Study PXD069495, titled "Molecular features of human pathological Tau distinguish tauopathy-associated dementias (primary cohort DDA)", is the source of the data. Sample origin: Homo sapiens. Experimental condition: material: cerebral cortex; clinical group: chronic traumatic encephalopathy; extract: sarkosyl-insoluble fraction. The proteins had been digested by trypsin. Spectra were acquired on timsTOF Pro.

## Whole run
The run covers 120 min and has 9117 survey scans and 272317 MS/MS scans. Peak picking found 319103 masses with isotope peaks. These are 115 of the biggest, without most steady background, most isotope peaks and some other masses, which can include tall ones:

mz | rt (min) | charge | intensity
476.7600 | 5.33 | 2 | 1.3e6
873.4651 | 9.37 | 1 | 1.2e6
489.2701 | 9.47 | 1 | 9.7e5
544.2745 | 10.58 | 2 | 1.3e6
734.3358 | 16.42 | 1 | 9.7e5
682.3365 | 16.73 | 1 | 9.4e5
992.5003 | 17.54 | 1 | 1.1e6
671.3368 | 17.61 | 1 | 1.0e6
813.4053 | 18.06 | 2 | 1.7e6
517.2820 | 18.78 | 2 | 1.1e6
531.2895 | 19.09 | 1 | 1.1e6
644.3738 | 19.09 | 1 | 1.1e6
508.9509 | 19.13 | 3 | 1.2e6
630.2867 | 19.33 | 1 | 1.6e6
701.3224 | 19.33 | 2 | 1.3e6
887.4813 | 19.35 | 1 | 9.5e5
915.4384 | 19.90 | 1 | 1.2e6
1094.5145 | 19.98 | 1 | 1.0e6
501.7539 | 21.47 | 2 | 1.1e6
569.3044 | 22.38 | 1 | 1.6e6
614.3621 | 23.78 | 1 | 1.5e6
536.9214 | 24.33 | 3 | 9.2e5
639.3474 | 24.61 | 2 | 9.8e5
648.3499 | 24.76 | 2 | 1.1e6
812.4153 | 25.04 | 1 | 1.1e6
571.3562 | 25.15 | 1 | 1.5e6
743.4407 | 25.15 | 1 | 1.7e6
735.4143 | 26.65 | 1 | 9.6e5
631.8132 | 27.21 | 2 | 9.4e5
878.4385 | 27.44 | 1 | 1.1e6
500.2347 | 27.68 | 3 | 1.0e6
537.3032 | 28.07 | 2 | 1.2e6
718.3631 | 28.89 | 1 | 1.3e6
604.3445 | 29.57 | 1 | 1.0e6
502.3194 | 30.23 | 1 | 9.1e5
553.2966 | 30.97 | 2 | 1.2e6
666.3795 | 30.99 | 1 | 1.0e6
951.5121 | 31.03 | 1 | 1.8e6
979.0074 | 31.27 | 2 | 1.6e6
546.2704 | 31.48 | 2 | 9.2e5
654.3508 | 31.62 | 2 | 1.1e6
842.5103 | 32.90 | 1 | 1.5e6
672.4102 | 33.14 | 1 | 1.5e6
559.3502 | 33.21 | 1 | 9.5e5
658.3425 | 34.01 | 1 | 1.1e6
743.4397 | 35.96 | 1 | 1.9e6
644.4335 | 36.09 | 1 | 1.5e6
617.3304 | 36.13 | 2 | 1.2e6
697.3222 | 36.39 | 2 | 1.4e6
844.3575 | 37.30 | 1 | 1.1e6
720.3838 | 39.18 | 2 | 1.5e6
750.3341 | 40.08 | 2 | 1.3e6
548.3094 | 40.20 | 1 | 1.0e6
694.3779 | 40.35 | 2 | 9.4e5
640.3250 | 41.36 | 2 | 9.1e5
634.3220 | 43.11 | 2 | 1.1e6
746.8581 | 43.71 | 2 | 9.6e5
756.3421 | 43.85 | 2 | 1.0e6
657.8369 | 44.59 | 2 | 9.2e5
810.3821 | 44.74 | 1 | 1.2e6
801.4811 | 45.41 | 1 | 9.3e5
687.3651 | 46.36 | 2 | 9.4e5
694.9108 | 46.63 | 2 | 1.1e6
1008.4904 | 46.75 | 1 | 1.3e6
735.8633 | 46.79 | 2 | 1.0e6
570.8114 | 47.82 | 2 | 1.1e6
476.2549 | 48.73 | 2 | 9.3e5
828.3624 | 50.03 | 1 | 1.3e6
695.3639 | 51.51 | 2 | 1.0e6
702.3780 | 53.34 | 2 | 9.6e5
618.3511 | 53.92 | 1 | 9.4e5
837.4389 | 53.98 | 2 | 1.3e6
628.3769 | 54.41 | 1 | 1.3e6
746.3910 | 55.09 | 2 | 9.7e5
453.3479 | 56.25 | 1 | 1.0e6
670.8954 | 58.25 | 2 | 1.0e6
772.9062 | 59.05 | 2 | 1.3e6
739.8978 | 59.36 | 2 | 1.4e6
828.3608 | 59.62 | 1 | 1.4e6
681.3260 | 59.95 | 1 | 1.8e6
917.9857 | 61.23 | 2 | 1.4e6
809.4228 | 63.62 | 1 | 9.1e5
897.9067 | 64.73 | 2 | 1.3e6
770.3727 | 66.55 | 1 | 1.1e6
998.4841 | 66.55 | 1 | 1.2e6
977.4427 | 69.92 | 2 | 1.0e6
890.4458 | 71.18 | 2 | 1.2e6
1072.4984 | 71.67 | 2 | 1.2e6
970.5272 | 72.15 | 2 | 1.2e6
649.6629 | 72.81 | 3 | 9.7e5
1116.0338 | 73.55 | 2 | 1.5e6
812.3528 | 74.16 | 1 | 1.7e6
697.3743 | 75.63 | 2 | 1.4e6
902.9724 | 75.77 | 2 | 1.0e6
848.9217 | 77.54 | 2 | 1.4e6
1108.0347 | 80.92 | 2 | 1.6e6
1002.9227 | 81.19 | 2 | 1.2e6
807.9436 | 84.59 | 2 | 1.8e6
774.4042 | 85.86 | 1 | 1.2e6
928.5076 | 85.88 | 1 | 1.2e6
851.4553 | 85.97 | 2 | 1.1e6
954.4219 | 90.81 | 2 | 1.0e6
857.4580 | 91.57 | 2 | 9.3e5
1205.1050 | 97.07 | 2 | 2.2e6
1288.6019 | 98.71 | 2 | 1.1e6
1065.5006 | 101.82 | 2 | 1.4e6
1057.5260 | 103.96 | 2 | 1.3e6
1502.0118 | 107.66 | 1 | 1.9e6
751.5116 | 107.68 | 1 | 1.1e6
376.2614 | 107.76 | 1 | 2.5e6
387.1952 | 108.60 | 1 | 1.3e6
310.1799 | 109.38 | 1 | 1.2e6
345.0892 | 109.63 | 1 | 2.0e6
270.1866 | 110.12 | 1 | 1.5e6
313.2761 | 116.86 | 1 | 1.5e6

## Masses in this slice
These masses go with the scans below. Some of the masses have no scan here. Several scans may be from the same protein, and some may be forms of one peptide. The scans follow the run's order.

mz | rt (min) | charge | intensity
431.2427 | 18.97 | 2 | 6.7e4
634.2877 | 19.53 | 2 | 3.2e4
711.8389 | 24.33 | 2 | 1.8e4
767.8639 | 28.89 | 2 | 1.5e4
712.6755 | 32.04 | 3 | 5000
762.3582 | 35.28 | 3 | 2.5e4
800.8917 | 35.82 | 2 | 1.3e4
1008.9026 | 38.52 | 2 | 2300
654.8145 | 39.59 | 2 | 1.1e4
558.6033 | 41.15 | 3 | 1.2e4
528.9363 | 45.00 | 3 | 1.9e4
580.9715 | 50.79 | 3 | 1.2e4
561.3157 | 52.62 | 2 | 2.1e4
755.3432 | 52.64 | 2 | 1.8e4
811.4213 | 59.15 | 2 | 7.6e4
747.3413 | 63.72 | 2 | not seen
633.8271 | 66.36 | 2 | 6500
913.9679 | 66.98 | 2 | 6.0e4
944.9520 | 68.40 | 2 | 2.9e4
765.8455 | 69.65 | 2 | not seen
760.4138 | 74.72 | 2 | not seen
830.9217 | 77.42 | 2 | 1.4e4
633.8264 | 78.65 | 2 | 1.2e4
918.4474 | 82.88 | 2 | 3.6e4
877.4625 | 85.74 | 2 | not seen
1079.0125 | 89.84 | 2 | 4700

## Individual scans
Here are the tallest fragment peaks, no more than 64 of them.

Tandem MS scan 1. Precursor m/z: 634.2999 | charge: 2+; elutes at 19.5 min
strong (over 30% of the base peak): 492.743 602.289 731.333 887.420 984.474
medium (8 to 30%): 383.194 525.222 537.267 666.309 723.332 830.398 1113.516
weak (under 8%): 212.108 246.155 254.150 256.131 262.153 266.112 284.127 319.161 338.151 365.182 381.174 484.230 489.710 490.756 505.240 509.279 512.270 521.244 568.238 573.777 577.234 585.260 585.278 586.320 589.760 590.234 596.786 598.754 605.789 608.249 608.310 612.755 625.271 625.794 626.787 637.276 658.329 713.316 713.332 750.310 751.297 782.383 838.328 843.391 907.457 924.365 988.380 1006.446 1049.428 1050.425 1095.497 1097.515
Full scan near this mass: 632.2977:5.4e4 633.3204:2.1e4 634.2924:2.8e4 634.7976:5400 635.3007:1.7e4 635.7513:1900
Rank 1: GPEPGVEPQDSR (confidence 0.99)
What each peak is: 984.474: y9 | 602.289: y5 | 492.743: y9^2+ | 887.420: y8 | 731.333: y6 | 383.194: internal-EPGV | 537.267: b6 | 1113.516: y10 | 830.398: y7 | 666.309: b7 | 262.153: y2 | 284.127: b3 | 1006.446: b10 | 585.260: y5-17 | 1095.497: y10-18 | 605.789: y11^2+ | 266.112: b3-18 | 713.316: y6-18 | 254.150: internal-PGV | 484.230: y9-17^2+ | 381.174: b4 | 256.131: a3 | 505.240: y4 | 596.786: y11-18^2+

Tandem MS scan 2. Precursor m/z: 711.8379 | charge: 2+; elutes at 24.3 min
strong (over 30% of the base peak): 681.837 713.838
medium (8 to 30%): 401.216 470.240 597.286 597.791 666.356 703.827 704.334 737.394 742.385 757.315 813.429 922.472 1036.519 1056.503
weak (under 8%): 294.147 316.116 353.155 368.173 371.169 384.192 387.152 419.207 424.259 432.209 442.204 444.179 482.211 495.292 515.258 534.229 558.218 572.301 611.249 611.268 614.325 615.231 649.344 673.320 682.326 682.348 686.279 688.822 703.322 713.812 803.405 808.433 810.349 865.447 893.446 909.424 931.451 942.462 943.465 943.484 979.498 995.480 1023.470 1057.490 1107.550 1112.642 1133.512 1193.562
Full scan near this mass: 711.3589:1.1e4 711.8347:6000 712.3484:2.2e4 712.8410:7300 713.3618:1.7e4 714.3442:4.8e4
Rank 1: DAEAGGGGAAPVVQSH (confidence 0.99)
What each peak is: 666.356: y6 | 922.472: y10 | 1036.519: y12 | 737.394: y7 | 757.315: b10 | 470.240: y4 | 316.116: b3 | 979.498: y11 | 865.447: y9 | 1107.550: y13 | 808.433: y8 | 371.169: y3 | 424.259: internal-PVVQ | 444.179: b5 | 387.152: b4 | 703.322: precursor-17^2+ | 686.279: b9 | 353.155: y3-18 | 558.218: b7 | 615.231: b8

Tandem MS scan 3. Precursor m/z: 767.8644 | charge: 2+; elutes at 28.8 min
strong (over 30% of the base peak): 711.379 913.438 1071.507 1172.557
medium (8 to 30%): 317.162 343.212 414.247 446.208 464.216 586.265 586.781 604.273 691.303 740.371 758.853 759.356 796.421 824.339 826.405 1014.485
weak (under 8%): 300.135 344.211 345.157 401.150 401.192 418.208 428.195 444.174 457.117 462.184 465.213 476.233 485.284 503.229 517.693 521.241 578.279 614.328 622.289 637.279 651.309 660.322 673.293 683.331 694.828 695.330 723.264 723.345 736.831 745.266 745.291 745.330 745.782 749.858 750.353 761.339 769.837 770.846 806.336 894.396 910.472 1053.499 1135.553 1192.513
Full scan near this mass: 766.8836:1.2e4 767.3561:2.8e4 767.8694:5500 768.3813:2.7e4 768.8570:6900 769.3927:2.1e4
Rank 1: AGSFTGTSDPEAAPAR (confidence 0.99)
What each peak is: 711.379: y7 | 1071.507: y11 | 913.438: y9 | 1172.557: y12 | 343.212: y3 | 824.339: b9 | 1014.485: y10 | 826.405: y8 | 759.356: precursor-17^2+ | 604.273: b7-18 | 758.853: precursor-18^2+ | 446.208: b5-18 | 414.247: y4 | 464.216: b5 | 691.303: b8-18 | 586.781: y12^2+ | 660.322: y13^2+ | 806.336: b9-18 | 695.330: y14-18^2+ M+1 | 345.157: b4-18 | 622.289: b7 | 614.328: y6 | 1053.499: y11-18 | 485.284: y5 | 651.309: y13-18^2+ | 503.229: b6-18 | 1192.513: b13 | 694.828: y14-18^2+ | 521.241: b6 | 723.345: y15-18^2+

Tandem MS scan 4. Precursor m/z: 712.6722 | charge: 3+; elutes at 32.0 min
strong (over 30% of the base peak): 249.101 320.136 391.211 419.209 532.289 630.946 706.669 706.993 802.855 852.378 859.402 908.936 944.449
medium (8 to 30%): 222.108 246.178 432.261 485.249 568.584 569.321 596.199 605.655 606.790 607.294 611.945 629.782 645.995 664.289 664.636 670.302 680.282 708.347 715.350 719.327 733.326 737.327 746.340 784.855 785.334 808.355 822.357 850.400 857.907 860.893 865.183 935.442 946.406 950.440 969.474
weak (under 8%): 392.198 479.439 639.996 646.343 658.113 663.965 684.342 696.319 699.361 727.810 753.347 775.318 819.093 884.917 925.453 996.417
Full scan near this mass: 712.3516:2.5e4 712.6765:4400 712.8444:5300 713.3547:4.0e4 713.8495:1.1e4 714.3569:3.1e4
Rank 1: [Gln->pyro-Glu]-QHAVINYDQDRDEHWVK (confidence 0.99)
What each peak is: 419.209: b4 | 859.402: y13^2+ | 320.136: b3 | 944.449: y15^2+ | 706.993: precursor-17^3+ | 532.289: b5 | 802.855: y12^2+ | 908.936: y14^2+ | 249.101: b2 | 391.211: a4 | 706.669: precursor-18^3+ | 432.261: y3 | 850.400: y13-18^2+ | 485.249: y7^2+ | 969.474: y7 | 935.442: y15-18^2+ | 569.321: y4 | 606.790: y9^2+ | 246.178: y2 | 737.327: y11-17^2+ | 646.343: b6

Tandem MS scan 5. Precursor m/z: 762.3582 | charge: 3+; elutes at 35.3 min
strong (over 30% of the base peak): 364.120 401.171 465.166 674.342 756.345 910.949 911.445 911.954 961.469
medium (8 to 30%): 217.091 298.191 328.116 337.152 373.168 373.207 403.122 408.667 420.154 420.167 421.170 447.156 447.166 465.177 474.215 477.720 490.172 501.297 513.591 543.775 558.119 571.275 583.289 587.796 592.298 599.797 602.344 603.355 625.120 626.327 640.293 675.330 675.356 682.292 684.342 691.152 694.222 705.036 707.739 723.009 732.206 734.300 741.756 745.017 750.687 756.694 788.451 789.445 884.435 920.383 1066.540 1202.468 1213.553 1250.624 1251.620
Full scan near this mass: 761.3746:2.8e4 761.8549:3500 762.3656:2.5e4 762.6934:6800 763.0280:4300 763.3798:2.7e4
Rank 1: TDM[Oxidation]TPSTTSPPSYDSVTKPEK (confidence 0.90)
What each peak is: 911.954: y17^2+ M+2 | 674.342: y12^2+ | 911.445: y17^2+ M+1 | 961.469: y18^2+ | 910.949: y17^2+ | 756.345: precursor-18^3+ | 465.166: b4 | 364.120: b3 | 1066.540: y9 | 373.207: y3 | 447.156: b4-18 | 1250.624: y11 | 788.451: y7 | 602.344: y5 | 571.275: internal-PSTTSP | 501.297: y4

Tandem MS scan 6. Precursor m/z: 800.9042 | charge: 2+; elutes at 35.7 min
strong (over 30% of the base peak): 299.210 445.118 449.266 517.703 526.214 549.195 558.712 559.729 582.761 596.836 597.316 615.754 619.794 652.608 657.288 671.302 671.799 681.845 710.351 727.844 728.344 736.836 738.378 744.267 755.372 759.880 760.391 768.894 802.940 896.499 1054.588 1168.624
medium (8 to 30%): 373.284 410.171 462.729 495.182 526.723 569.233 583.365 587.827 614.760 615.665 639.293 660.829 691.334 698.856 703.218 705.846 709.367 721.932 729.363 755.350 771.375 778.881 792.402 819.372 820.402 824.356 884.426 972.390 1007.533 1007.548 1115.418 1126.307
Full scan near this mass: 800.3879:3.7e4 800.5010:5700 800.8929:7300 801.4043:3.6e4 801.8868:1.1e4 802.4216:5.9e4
Rank 1: M[Oxidation]DFHSQDTHLILK (confidence 0.90)
What each peak is: 671.799: b11^2+ M+1 | 671.302: b11^2+ | 768.894: precursor-64^2+ | 1054.588: y9 | 727.844: b12^2+ | 614.760: b10^2+ | 373.284: y3 | 1115.418: b9

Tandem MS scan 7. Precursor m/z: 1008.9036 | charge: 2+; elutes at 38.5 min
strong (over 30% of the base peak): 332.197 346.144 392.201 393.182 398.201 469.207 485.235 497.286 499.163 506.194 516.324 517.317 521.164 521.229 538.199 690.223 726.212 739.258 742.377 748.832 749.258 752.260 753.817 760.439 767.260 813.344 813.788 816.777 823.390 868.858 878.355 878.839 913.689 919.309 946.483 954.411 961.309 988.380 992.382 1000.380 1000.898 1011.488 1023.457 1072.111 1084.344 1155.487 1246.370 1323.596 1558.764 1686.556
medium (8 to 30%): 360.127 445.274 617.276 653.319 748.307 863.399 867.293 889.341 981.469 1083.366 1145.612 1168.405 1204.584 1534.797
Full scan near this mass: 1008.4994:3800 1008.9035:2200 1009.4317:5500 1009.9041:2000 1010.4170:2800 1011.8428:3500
Rank 1: DFDQNM[Oxidation]NDSC[Propionamide]EDALANK (confidence 0.90)
What each peak is: 1000.380: precursor-17^2+ | 742.377: y7-18 | 868.858: y15-18^2+ | 767.260: b6 | 516.324: y5 | 332.197: y3 | 749.258: b6-18 | 506.194: b4 | 445.274: y4 | 1083.366: b9

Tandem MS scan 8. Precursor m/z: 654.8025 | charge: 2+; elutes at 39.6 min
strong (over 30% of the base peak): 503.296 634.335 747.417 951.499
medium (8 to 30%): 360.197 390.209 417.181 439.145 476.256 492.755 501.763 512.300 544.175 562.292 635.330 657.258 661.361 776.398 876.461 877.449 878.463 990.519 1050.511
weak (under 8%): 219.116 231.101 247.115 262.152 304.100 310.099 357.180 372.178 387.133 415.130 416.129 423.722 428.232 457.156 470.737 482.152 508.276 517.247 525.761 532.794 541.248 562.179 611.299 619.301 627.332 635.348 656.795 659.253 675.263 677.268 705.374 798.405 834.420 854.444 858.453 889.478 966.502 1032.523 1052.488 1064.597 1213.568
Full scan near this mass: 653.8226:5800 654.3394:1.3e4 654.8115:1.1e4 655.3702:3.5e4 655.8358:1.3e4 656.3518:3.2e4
Rank 1: EEC[Propionamide]ELMLQSR (confidence 0.99)
What each peak is: 634.335: y5 | 747.417: y6 | 503.296: y4 | 876.461: y7 | 1050.511: y8 | 390.209: y3 | 544.175: b4-18 | 657.258: b5-18 | 417.181: internal-C[Propionamide]EL | 562.179: b4 | 525.761: y8^2+ | 675.263: b5 | 262.152: y2 | 231.101: a2 | 858.453: y7-18 | 517.247: y8-17^2+ | 415.130: b3-18

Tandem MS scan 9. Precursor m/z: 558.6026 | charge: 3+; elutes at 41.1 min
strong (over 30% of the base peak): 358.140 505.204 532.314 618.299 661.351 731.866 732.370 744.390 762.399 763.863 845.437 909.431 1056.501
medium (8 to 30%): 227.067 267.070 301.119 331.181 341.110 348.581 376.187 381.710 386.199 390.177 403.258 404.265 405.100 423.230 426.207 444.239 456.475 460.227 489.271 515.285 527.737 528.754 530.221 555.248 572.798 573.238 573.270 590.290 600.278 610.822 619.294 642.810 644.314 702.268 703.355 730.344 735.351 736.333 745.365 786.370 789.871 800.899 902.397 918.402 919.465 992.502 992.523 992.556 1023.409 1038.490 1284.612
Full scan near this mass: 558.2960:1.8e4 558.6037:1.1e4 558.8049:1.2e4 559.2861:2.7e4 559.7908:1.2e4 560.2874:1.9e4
Rank 1: FGGQDIFM[Oxidation]TEEQKK (confidence 0.99)
What each peak is: 762.399: y6 | 909.431: y7 | 763.863: y13^2+ | 532.314: y4 | 1056.501: y8 | 744.390: y6-18 | 845.437: y7-64 | 661.351: y5 | 505.204: b5 | 732.370: y13-64^2+ M+1 | 731.866: y13-64^2+ | 642.810: y10^2+ | 735.351: y12^2+ | 992.502: y8-64 | 528.754: y8^2+ | 1284.612: y10 | 703.355: y12-64^2+ | 376.187: internal-DIF | 515.285: y4-17 | 745.365: y6-17 | 390.177: b4 | 600.278: b6-18 | 331.181: y5^2+ | 1038.490: y8-18

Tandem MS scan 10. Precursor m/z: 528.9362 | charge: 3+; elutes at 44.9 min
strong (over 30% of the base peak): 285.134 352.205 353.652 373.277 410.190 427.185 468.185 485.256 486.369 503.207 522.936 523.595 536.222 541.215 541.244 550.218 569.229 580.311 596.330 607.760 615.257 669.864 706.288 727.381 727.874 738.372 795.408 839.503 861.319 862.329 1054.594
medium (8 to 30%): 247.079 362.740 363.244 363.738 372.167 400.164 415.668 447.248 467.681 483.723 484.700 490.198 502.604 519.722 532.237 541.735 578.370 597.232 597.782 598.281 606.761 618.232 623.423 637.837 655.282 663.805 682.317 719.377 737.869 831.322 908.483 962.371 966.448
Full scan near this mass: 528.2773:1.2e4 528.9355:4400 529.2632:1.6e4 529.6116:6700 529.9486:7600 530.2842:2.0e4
Compared with scan 6, this peptide measures about 16.01 Da lighter. The peaks in common include scan 6's y3 and y9. Shifted by that mass, divided by the ion's charge: that scan's b10^2+ to 606.761.
Rank 1: MDFHSQDTHLILK (confidence 0.99)
What each peak is: 550.218: b9^2+ | 596.330: y10^2+ | 862.329: b7 M+1 | 727.381: y12^2+ | 861.319: b7 | 839.503: y7 | 486.369: y4 | 522.936: precursor-18^3+ | 669.864: y11^2+ | 373.277: y3 | 541.215: b9-18^2+ | 485.256: y12^3+ | 1054.594: y9 | 468.185: internal-HSQD | 618.232: b5 | 606.761: b10^2+ | 962.371: b8 | 400.164: internal-DFH | 623.423: y5 | 372.167: internal-FHS | 247.079: b2 | 362.740: y6^2+

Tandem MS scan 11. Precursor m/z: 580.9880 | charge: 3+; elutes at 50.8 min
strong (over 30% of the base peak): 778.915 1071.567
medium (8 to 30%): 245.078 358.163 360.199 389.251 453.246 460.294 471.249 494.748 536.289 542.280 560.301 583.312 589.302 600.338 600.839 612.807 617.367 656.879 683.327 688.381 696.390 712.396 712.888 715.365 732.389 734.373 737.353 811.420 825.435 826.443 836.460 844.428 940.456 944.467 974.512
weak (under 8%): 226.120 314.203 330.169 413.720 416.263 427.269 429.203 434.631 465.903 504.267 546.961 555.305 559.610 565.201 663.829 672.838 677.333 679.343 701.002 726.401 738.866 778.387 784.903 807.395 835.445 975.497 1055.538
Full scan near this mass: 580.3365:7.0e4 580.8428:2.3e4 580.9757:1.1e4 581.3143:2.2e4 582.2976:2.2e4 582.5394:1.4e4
Rank 1: ALDEIKPLEDLN[Deamidated]NKK (confidence 0.95)
What each peak is: 1071.567: y9 | 778.915: y13^2+ | 617.367: y5 | 600.839: y10^2+ M+1 | 536.289: y9^2+ | 600.338: y10^2+ | 826.443: y14-18^2+ | 683.327: internal-PLEDLN[Deamidated] | 389.251: y3 | 656.879: y11^2+ | 245.078: internal-DE | 471.249: internal-LDEI | 732.389: y6 | 358.163: internal-LDE | 974.512: y8 | 712.396: y12-18^2+ | 542.280: b5 | 715.365: y6-17 | 712.888: y12-17^2+ | 835.445: y14^2+ | 429.203: b4

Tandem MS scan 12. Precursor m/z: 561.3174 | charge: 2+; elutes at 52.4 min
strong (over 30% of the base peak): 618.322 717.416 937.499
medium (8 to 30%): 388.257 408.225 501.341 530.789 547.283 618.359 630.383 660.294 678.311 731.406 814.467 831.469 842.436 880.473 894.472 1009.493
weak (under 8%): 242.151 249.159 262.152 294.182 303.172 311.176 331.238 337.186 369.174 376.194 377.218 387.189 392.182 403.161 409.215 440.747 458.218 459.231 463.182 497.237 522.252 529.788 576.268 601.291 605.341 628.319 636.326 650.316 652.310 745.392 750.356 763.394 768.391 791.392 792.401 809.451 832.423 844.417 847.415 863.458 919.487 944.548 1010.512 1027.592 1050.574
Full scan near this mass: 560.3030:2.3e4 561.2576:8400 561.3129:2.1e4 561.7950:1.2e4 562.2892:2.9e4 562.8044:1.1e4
Rank 1: ALGYSELGAIK (confidence 0.99)
What each peak is: 937.499: y9 | 717.416: y7 | 880.473: y8 | 388.257: y4 | 501.341: y5 | 630.383: y6 | 792.401: b8 M+1 | 331.238: y3 | 791.392: b8 | 440.747: y8^2+ | 1050.574: y10 | 387.189: internal-SELG | 919.487: y9-18 | 863.458: y8-17 | 844.417: b9-18 | 242.151: b3

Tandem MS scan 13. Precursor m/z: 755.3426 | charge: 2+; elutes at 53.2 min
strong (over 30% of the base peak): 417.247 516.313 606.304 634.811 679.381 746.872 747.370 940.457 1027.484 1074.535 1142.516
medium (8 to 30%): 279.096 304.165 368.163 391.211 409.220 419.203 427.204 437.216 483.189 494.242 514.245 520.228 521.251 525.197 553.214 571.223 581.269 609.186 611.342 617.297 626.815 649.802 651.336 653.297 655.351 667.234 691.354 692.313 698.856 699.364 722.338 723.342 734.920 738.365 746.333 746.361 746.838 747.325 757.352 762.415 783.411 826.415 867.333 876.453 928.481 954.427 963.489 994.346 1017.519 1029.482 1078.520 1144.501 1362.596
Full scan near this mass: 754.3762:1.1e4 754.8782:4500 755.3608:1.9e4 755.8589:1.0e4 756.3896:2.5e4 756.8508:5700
Rank 1: FGYDSNM[Oxidation]YVLER (confidence 0.99)
What each peak is: 1027.484: y8 | 679.381: y5 | 417.247: y3 | 516.313: y4 | 1142.516: y9 | 940.457: y7 | 483.189: b4 | 762.415: y6-64 | 746.838: precursor-17^2+ | 963.489: y8-64 | 826.415: y6 | 723.342: precursor-64^2+ | 1078.520: y9-64 | 304.165: y2 | 667.234: b6-17 | 746.333: precursor-18^2+ | 1362.596: y11 | 368.163: b3 | 514.245: y8^2+ | 876.453: y7-64 | 279.096: internal-YD | 653.297: y10^2+ | 994.346: b8

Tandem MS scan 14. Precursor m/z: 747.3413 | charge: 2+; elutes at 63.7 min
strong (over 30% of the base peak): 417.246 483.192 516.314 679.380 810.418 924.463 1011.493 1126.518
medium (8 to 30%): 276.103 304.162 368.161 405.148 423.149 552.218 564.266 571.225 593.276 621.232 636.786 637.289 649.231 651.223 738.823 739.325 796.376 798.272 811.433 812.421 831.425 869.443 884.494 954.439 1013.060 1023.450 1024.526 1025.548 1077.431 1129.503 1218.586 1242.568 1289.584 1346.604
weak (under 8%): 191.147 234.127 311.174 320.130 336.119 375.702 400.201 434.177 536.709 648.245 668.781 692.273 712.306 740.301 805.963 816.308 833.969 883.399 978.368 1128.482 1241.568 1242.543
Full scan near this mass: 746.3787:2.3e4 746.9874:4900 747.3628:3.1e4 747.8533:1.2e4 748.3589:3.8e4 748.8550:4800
Relative to scan 13, the neutral mass is about 16.00 Da lighter. The peaks in common include scan 13's b3, b4, y2, y3, y4 and y5. Moved by the same mass: that scan's y6 to 810.418, y7 to 924.463, y8 to 1011.493, y9 to 1126.518, y11 to 1346.604.
Rank 1: FGYDSNMYVLER (confidence 0.99)
What each peak is: 679.380: y5 | 1126.518: y9 | 1011.493: y8 | 810.418: y6 | 516.314: y4 | 417.246: y3 | 924.463: y7 | 483.192: b4 | 798.272: b7-17 | 739.325: precursor-17^2+ M+1 | 1346.604: y11 | 368.161: b3 | 738.823: precursor-17^2+ | 637.289: y10-17^2+ M+1 | 423.149: internal-GYDS | 304.162: y2 | 1289.584: y10 | 636.786: y10-17^2+ | 1077.431: b9 | 336.119: internal-GYD | 978.368: b8

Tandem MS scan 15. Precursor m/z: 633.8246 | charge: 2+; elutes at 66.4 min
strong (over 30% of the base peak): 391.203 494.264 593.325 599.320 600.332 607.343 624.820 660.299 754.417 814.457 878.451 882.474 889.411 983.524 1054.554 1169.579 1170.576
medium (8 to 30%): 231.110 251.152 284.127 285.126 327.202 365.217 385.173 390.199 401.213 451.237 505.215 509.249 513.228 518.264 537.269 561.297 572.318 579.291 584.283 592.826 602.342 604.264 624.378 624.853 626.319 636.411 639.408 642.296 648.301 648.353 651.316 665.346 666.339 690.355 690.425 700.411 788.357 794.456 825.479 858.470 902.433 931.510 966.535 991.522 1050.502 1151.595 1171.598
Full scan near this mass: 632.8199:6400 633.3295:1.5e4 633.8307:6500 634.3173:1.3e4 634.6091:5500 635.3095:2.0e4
Rank 1: PDATQFIEFAK (confidence 0.99)
What each peak is: 624.820: precursor-18^2+ | 1170.576: y10 M+1 | 1169.579: y10 | 1054.554: y9 | 660.299: b6 | 607.343: y5 | 754.417: y6 | 494.264: y4 | 882.474: y7 | 983.524: y8 | 513.228: b5 | 365.217: y3 | 284.127: b3 | 902.433: b8 | 537.269: internal-FIEF | 642.296: b6-18 | 1151.595: y10-18 | 385.173: b4 | 518.264: internal-QFIE

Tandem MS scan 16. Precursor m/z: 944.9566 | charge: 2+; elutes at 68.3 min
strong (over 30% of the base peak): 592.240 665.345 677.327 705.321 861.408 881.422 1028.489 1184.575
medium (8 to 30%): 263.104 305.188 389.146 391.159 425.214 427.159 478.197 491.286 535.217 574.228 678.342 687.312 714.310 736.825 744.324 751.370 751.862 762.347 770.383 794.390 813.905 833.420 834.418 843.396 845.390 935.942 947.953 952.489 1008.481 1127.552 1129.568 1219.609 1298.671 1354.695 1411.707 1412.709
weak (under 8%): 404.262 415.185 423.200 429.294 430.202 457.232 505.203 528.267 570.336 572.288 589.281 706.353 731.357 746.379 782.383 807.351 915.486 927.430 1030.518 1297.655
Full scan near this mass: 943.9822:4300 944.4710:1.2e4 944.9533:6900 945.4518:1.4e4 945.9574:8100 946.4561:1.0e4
Rank 1: DFSGAGGIGVFSESSSVASK (confidence 0.99)
What each peak is: 1028.489: y10 | 1184.575: y12 | 705.321: b8 | 881.422: y9 | 592.240: b7 | 677.327: a8 | 861.408: b10 | 665.345: y7 | 478.197: b5 | 813.905: y18^2+ | 843.396: b10-18 | 762.347: b9 | 935.942: precursor-18^2+ | 1412.709: y15 M+1 | 687.312: b8-18 | 770.383: y17^2+ | 1411.707: y15 | 794.390: y8 | 535.217: b6 | 574.228: b7-18 | 389.146: b4-18 | 491.286: y5 | 1127.552: y11 | 1008.481: b11 | 744.324: b9-18 | 263.104: b2 | 833.420: a10 | 1354.695: y14 | 1297.655: y13 | 706.353: y15^2+

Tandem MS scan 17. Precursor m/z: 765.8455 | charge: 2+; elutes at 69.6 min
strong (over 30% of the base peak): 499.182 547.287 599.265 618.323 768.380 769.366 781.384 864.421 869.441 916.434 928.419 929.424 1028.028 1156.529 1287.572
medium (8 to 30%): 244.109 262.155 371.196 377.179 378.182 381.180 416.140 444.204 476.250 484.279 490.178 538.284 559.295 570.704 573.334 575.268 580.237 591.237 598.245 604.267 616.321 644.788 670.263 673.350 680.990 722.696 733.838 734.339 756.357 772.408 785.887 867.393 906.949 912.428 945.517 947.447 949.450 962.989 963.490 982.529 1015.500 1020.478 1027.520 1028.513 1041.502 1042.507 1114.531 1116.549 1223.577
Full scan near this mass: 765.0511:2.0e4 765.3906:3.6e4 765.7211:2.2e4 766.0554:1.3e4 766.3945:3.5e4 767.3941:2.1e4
Rank 1: GWMDIM[Oxidation]YAAVDSR (confidence 0.99)
What each peak is: 618.323: y6 | 781.384: y7 | 929.424: y8 M+1 | 928.419: y8 | 1156.529: y10 | 864.421: y8-64 | 547.287: y5 | 1287.572: y11 | 476.250: y4 | 244.109: b2 | 1042.507: y9 M+1 | 1041.502: y9 | 490.178: b4 | 734.339: precursor-64^2+ M+1 | 1223.577: y11-64 | 733.838: precursor-64^2+ | 262.155: y2 | 377.179: y3
Further peaks fit a co-eluting peptide: IQEIIEQLDVTTSEYEKEK, 3+, precursor 765.73. Ions: 371.196: b3 | 484.279: b4 | 912.428: y7 | 1114.531: y9

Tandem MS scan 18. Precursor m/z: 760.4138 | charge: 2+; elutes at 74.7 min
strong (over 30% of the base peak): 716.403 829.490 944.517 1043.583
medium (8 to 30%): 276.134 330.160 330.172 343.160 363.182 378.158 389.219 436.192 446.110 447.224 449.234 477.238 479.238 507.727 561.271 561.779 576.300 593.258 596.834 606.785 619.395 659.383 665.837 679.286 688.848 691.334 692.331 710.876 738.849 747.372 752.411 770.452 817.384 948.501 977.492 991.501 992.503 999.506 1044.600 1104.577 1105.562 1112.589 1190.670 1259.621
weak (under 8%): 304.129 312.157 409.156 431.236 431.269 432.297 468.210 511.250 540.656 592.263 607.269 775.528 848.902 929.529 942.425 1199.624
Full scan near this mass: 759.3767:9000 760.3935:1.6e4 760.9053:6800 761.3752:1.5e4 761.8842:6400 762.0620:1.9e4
Rank 1: VTEFVDLGNVSALR (confidence 0.99)
What each peak is: 716.403: y7 | 944.517: y9 | 1043.583: y10 | 829.490: y8 | 659.383: y6 | 477.238: b4 | 330.160: b3 | 1190.670: y11 | 710.876: y13^2+ | 691.334: b6 | 576.300: b5 | 312.157: b3-18

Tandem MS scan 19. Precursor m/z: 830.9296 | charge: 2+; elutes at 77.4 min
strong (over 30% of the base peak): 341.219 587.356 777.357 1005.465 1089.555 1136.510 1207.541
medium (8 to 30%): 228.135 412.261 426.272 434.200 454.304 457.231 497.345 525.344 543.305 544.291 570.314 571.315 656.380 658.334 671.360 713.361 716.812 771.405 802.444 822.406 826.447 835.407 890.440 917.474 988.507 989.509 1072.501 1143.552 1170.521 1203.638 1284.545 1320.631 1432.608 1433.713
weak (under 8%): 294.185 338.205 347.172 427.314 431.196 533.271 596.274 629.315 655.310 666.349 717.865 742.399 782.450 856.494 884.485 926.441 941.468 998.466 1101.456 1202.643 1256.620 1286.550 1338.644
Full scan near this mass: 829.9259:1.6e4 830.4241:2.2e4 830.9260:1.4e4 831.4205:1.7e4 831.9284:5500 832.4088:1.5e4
Rank 1: VQLIAMDLPM[Oxidation]VSGDR (confidence 0.99)
What each peak is: 777.357: y7 | 1207.541: y11 | 341.219: b3 | 1005.465: y9 | 1136.510: y10 | 454.304: b4 | 890.440: y8 | 228.135: b2 | 1320.631: y12 | 771.405: b7 | 525.344: b5 | 713.361: y7-64 | 1433.713: y13 | 434.200: y4 | 656.380: b6 | 1143.552: y11-64 | 426.272: internal-QLIA | 822.406: precursor-17^2+ | 497.345: a5 | 826.447: y8-64 | 856.494: a8 | 533.271: y5 | 884.485: b8 | 941.468: y9-64 | 347.172: y3 | 431.196: internal-IAMD
Further peaks fit a co-eluting peptide: LDLDLTADSQPPVFK, 2+, precursor 829.94. Ions: 457.231: b4 | 570.314: b5 | 587.356: y5 | 671.360: b6 | 742.399: b7 | 802.444: y7 | 917.474: y8 | 988.507: y9 | 1089.555: y10 | 1202.643: y11

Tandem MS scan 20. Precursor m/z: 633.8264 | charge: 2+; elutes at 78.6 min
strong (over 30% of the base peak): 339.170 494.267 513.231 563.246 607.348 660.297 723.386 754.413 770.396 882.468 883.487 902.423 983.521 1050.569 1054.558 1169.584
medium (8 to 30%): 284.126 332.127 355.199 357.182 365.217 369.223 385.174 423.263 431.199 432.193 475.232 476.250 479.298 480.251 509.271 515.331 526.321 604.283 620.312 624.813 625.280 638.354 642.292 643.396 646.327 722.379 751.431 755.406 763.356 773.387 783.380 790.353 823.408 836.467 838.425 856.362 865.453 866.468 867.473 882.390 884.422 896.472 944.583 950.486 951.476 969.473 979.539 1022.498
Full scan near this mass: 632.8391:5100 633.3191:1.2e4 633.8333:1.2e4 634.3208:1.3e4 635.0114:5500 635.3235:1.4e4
Same precursor as scan 15, but 12 min later. The peaks in common include scan 15's y3, y4, y5, y6, y7, y8, y9 and y10.
Rank 1: PDATQFIEFAK (confidence 0.99)
What each peak is: 754.413: y6 | 1169.584: y10 | 1054.558: y9 | 882.468: y7 | 983.521: y8 | 607.348: y5 | 494.267: y4 | 660.297: b6 | 902.423: b8 | 513.231: b5 | 773.387: b7 | 642.292: b6-18 | 284.126: b3 | 865.453: y7-17 | 624.813: precursor-18^2+ | 365.217: y3 | 884.422: b8-18 | 385.174: b4 | 476.250: y4-18

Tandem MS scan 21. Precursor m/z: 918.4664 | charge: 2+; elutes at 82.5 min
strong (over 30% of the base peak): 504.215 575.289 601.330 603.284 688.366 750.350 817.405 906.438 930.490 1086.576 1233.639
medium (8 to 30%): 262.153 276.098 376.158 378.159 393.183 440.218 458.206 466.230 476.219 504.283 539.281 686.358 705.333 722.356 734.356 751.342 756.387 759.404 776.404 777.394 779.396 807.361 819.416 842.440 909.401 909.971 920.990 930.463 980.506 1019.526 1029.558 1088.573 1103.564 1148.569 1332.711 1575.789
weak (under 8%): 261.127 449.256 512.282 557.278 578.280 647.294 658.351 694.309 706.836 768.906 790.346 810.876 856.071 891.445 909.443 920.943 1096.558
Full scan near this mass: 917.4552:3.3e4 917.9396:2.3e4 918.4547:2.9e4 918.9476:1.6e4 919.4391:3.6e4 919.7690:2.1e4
Rank 1: M[Oxidation]IDQVFGVLESPELSR (confidence 0.99)
What each peak is: 930.490: y8 | 603.284: b5 | 1086.576: y10 | 1233.639: y11 | 817.405: y7 | 504.215: b4 | 601.330: y5 | 575.289: a5 | 906.438: b8 | 750.350: b6 | 688.366: y6 | 376.158: b3 | 1029.558: y9 | 1019.526: b9 | 1332.711: y12 | 1148.569: b10 | 722.356: a6 | 539.281: b5-64 | 440.218: b4-64 | 807.361: b7 | 842.440: b8-64 | 779.396: y14-18^2+ | 504.283: y4 | 1575.789: y14 | 262.153: y2 | 476.219: a4 | 658.351: y12-17^2+ | 909.443: precursor-18^2+ | 790.346: b7-17 | 261.127: b2

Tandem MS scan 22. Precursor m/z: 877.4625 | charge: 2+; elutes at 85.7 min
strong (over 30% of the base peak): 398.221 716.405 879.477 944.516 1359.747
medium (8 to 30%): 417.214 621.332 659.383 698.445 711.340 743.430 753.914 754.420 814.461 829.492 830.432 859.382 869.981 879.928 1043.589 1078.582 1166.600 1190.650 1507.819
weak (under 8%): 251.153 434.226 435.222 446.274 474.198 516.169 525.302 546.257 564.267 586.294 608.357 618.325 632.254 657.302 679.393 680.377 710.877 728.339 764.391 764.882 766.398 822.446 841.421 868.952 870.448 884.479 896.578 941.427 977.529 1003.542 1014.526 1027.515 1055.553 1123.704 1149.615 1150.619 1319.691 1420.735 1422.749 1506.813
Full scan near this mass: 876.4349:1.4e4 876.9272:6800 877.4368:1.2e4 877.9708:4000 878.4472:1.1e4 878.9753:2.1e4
Relative to scan 18, this peptide measures about 234.10 Da heavier. The peaks in common include that scan's y6, y7, y8, y9, y10, y11 and y13^2+. Moved by the same mass: that scan's b3 to 564.267 (b5 here), b4 to 711.340 (b6 here).
Rank 1: AYVTEFVDLGNVSALR (confidence 0.99)
What each peak is: 944.516: y9 | 716.405: y7 | 829.492: y8 | 1043.589: y10 | 711.340: b6 | 1190.650: y11 | 659.383: y6 | 417.214: b4-18 | 564.267: b5 | 710.877: y13^2+ | 546.257: b5-18 | 1319.691: y12 | 868.952: precursor-17^2+ | 1420.735: y13 | 446.274: y4 | 435.222: b4

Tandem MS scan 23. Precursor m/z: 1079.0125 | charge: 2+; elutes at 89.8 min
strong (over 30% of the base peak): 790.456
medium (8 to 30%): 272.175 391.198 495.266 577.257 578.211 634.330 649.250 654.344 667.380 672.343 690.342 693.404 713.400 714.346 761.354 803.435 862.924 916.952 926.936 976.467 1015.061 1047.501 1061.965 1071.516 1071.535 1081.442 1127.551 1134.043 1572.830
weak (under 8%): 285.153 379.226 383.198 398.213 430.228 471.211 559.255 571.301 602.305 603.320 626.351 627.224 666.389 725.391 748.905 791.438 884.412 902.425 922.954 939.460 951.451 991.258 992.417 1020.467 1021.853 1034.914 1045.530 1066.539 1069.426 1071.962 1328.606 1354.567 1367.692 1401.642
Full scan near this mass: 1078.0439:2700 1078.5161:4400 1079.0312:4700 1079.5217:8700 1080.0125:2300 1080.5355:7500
Rank 1: AM[Oxidation]SIASILTNTM[Oxidation]EELEESR (confidence 0.60); or other (confidence 0.40)
What each peak is: 690.342: b7 | 391.198: y3 | 803.435: b8 | 577.257: b6 | 672.343: b7-18 | 1354.567: y11 | 559.255: b6-18

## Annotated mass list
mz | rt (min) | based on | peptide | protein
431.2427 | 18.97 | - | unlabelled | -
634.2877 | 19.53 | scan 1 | GPEPGVEPQDSR | CEP170B
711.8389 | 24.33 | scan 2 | DAEAGGGGAAPVVQSH | CEP170B
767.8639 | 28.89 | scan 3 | AGSFTGTSDPEAAPAR | CEP170B
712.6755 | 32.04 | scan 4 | [Gln->pyro-Glu]-QHAVINYDQDRDEHWVK | CEP170B
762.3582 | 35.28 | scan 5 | TDM[Oxidation]TPSTTSPPSYDSVTKPEK | SCN2A
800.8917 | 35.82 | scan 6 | M[Oxidation]DFHSQDTHLILK | CEP170B
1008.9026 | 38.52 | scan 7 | DFDQNM[Oxidation]NDSC[Propionamide]EDALANK | CEP170B
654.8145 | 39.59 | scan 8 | EEC[Propionamide]ELMLQSR | CEP170B
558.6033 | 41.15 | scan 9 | FGGQDIFM[Oxidation]TEEQKK | SCN2A (or a close relative)
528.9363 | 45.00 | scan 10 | MDFHSQDTHLILK | CEP170B
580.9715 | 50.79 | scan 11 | ALDEIKPLEDLN[Deamidated]NKK | SCN2A
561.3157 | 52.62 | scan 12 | ALGYSELGAIK | SCN2A (or a close relative)
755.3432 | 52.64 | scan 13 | FGYDSNM[Oxidation]YVLER | CEP170B
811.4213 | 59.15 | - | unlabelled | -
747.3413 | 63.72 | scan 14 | FGYDSNMYVLER | CEP170B
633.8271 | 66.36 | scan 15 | PDATQFIEFAK | SCN2A
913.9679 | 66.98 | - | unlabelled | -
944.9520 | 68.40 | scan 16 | DFSGAGGIGVFSESSSVASK | SCN2A
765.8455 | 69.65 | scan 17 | GWMDIM[Oxidation]YAAVDSR | SCN2A (or a close relative)
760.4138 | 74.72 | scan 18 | VTEFVDLGNVSALR | SCN2A (or a close relative)
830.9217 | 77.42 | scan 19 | VQLIAMDLPM[Oxidation]VSGDR | SCN2A (or a close relative)
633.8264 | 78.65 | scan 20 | PDATQFIEFAK | SCN2A
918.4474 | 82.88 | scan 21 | M[Oxidation]IDQVFGVLESPELSR | CEP170B
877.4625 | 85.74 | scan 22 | AYVTEFVDLGNVSALR | SCN2A (or a close relative)
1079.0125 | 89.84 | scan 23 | AM[Oxidation]SIASILTNTM[Oxidation]EELEESR (uncertain) | SCN2A, if the peptide is right

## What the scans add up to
- Scans 1, 2, 3, 4, 6, 7, 8, 10, 13, 14 and 21: 9 peptides of Centrosomal protein of 170 kDa protein B (CEP170B, Q9Y4F5). These scans cover residues 28-37, 42-58, 89-100, 251-266, 587-602, 758-769, 903-915, 1177-1192 and 1405-1421 of its 1589 residues.
- Scans 5, 9, 11, 12, 15, 16, 17, 18, 19, 20 and 22: 10 peptides of Sodium channel protein type 2 subunit alpha (SCN2A, Q99250). These scans cover residues 202-217, 473-492, 1035-1049, 1293-1303, 1423-1435, 1483-1496, 1807-1817, 1837-1851 and 1963-1983 of its 2005 residues. 6 of the peptides could also come from a close relative. Scan 23 may belong here too.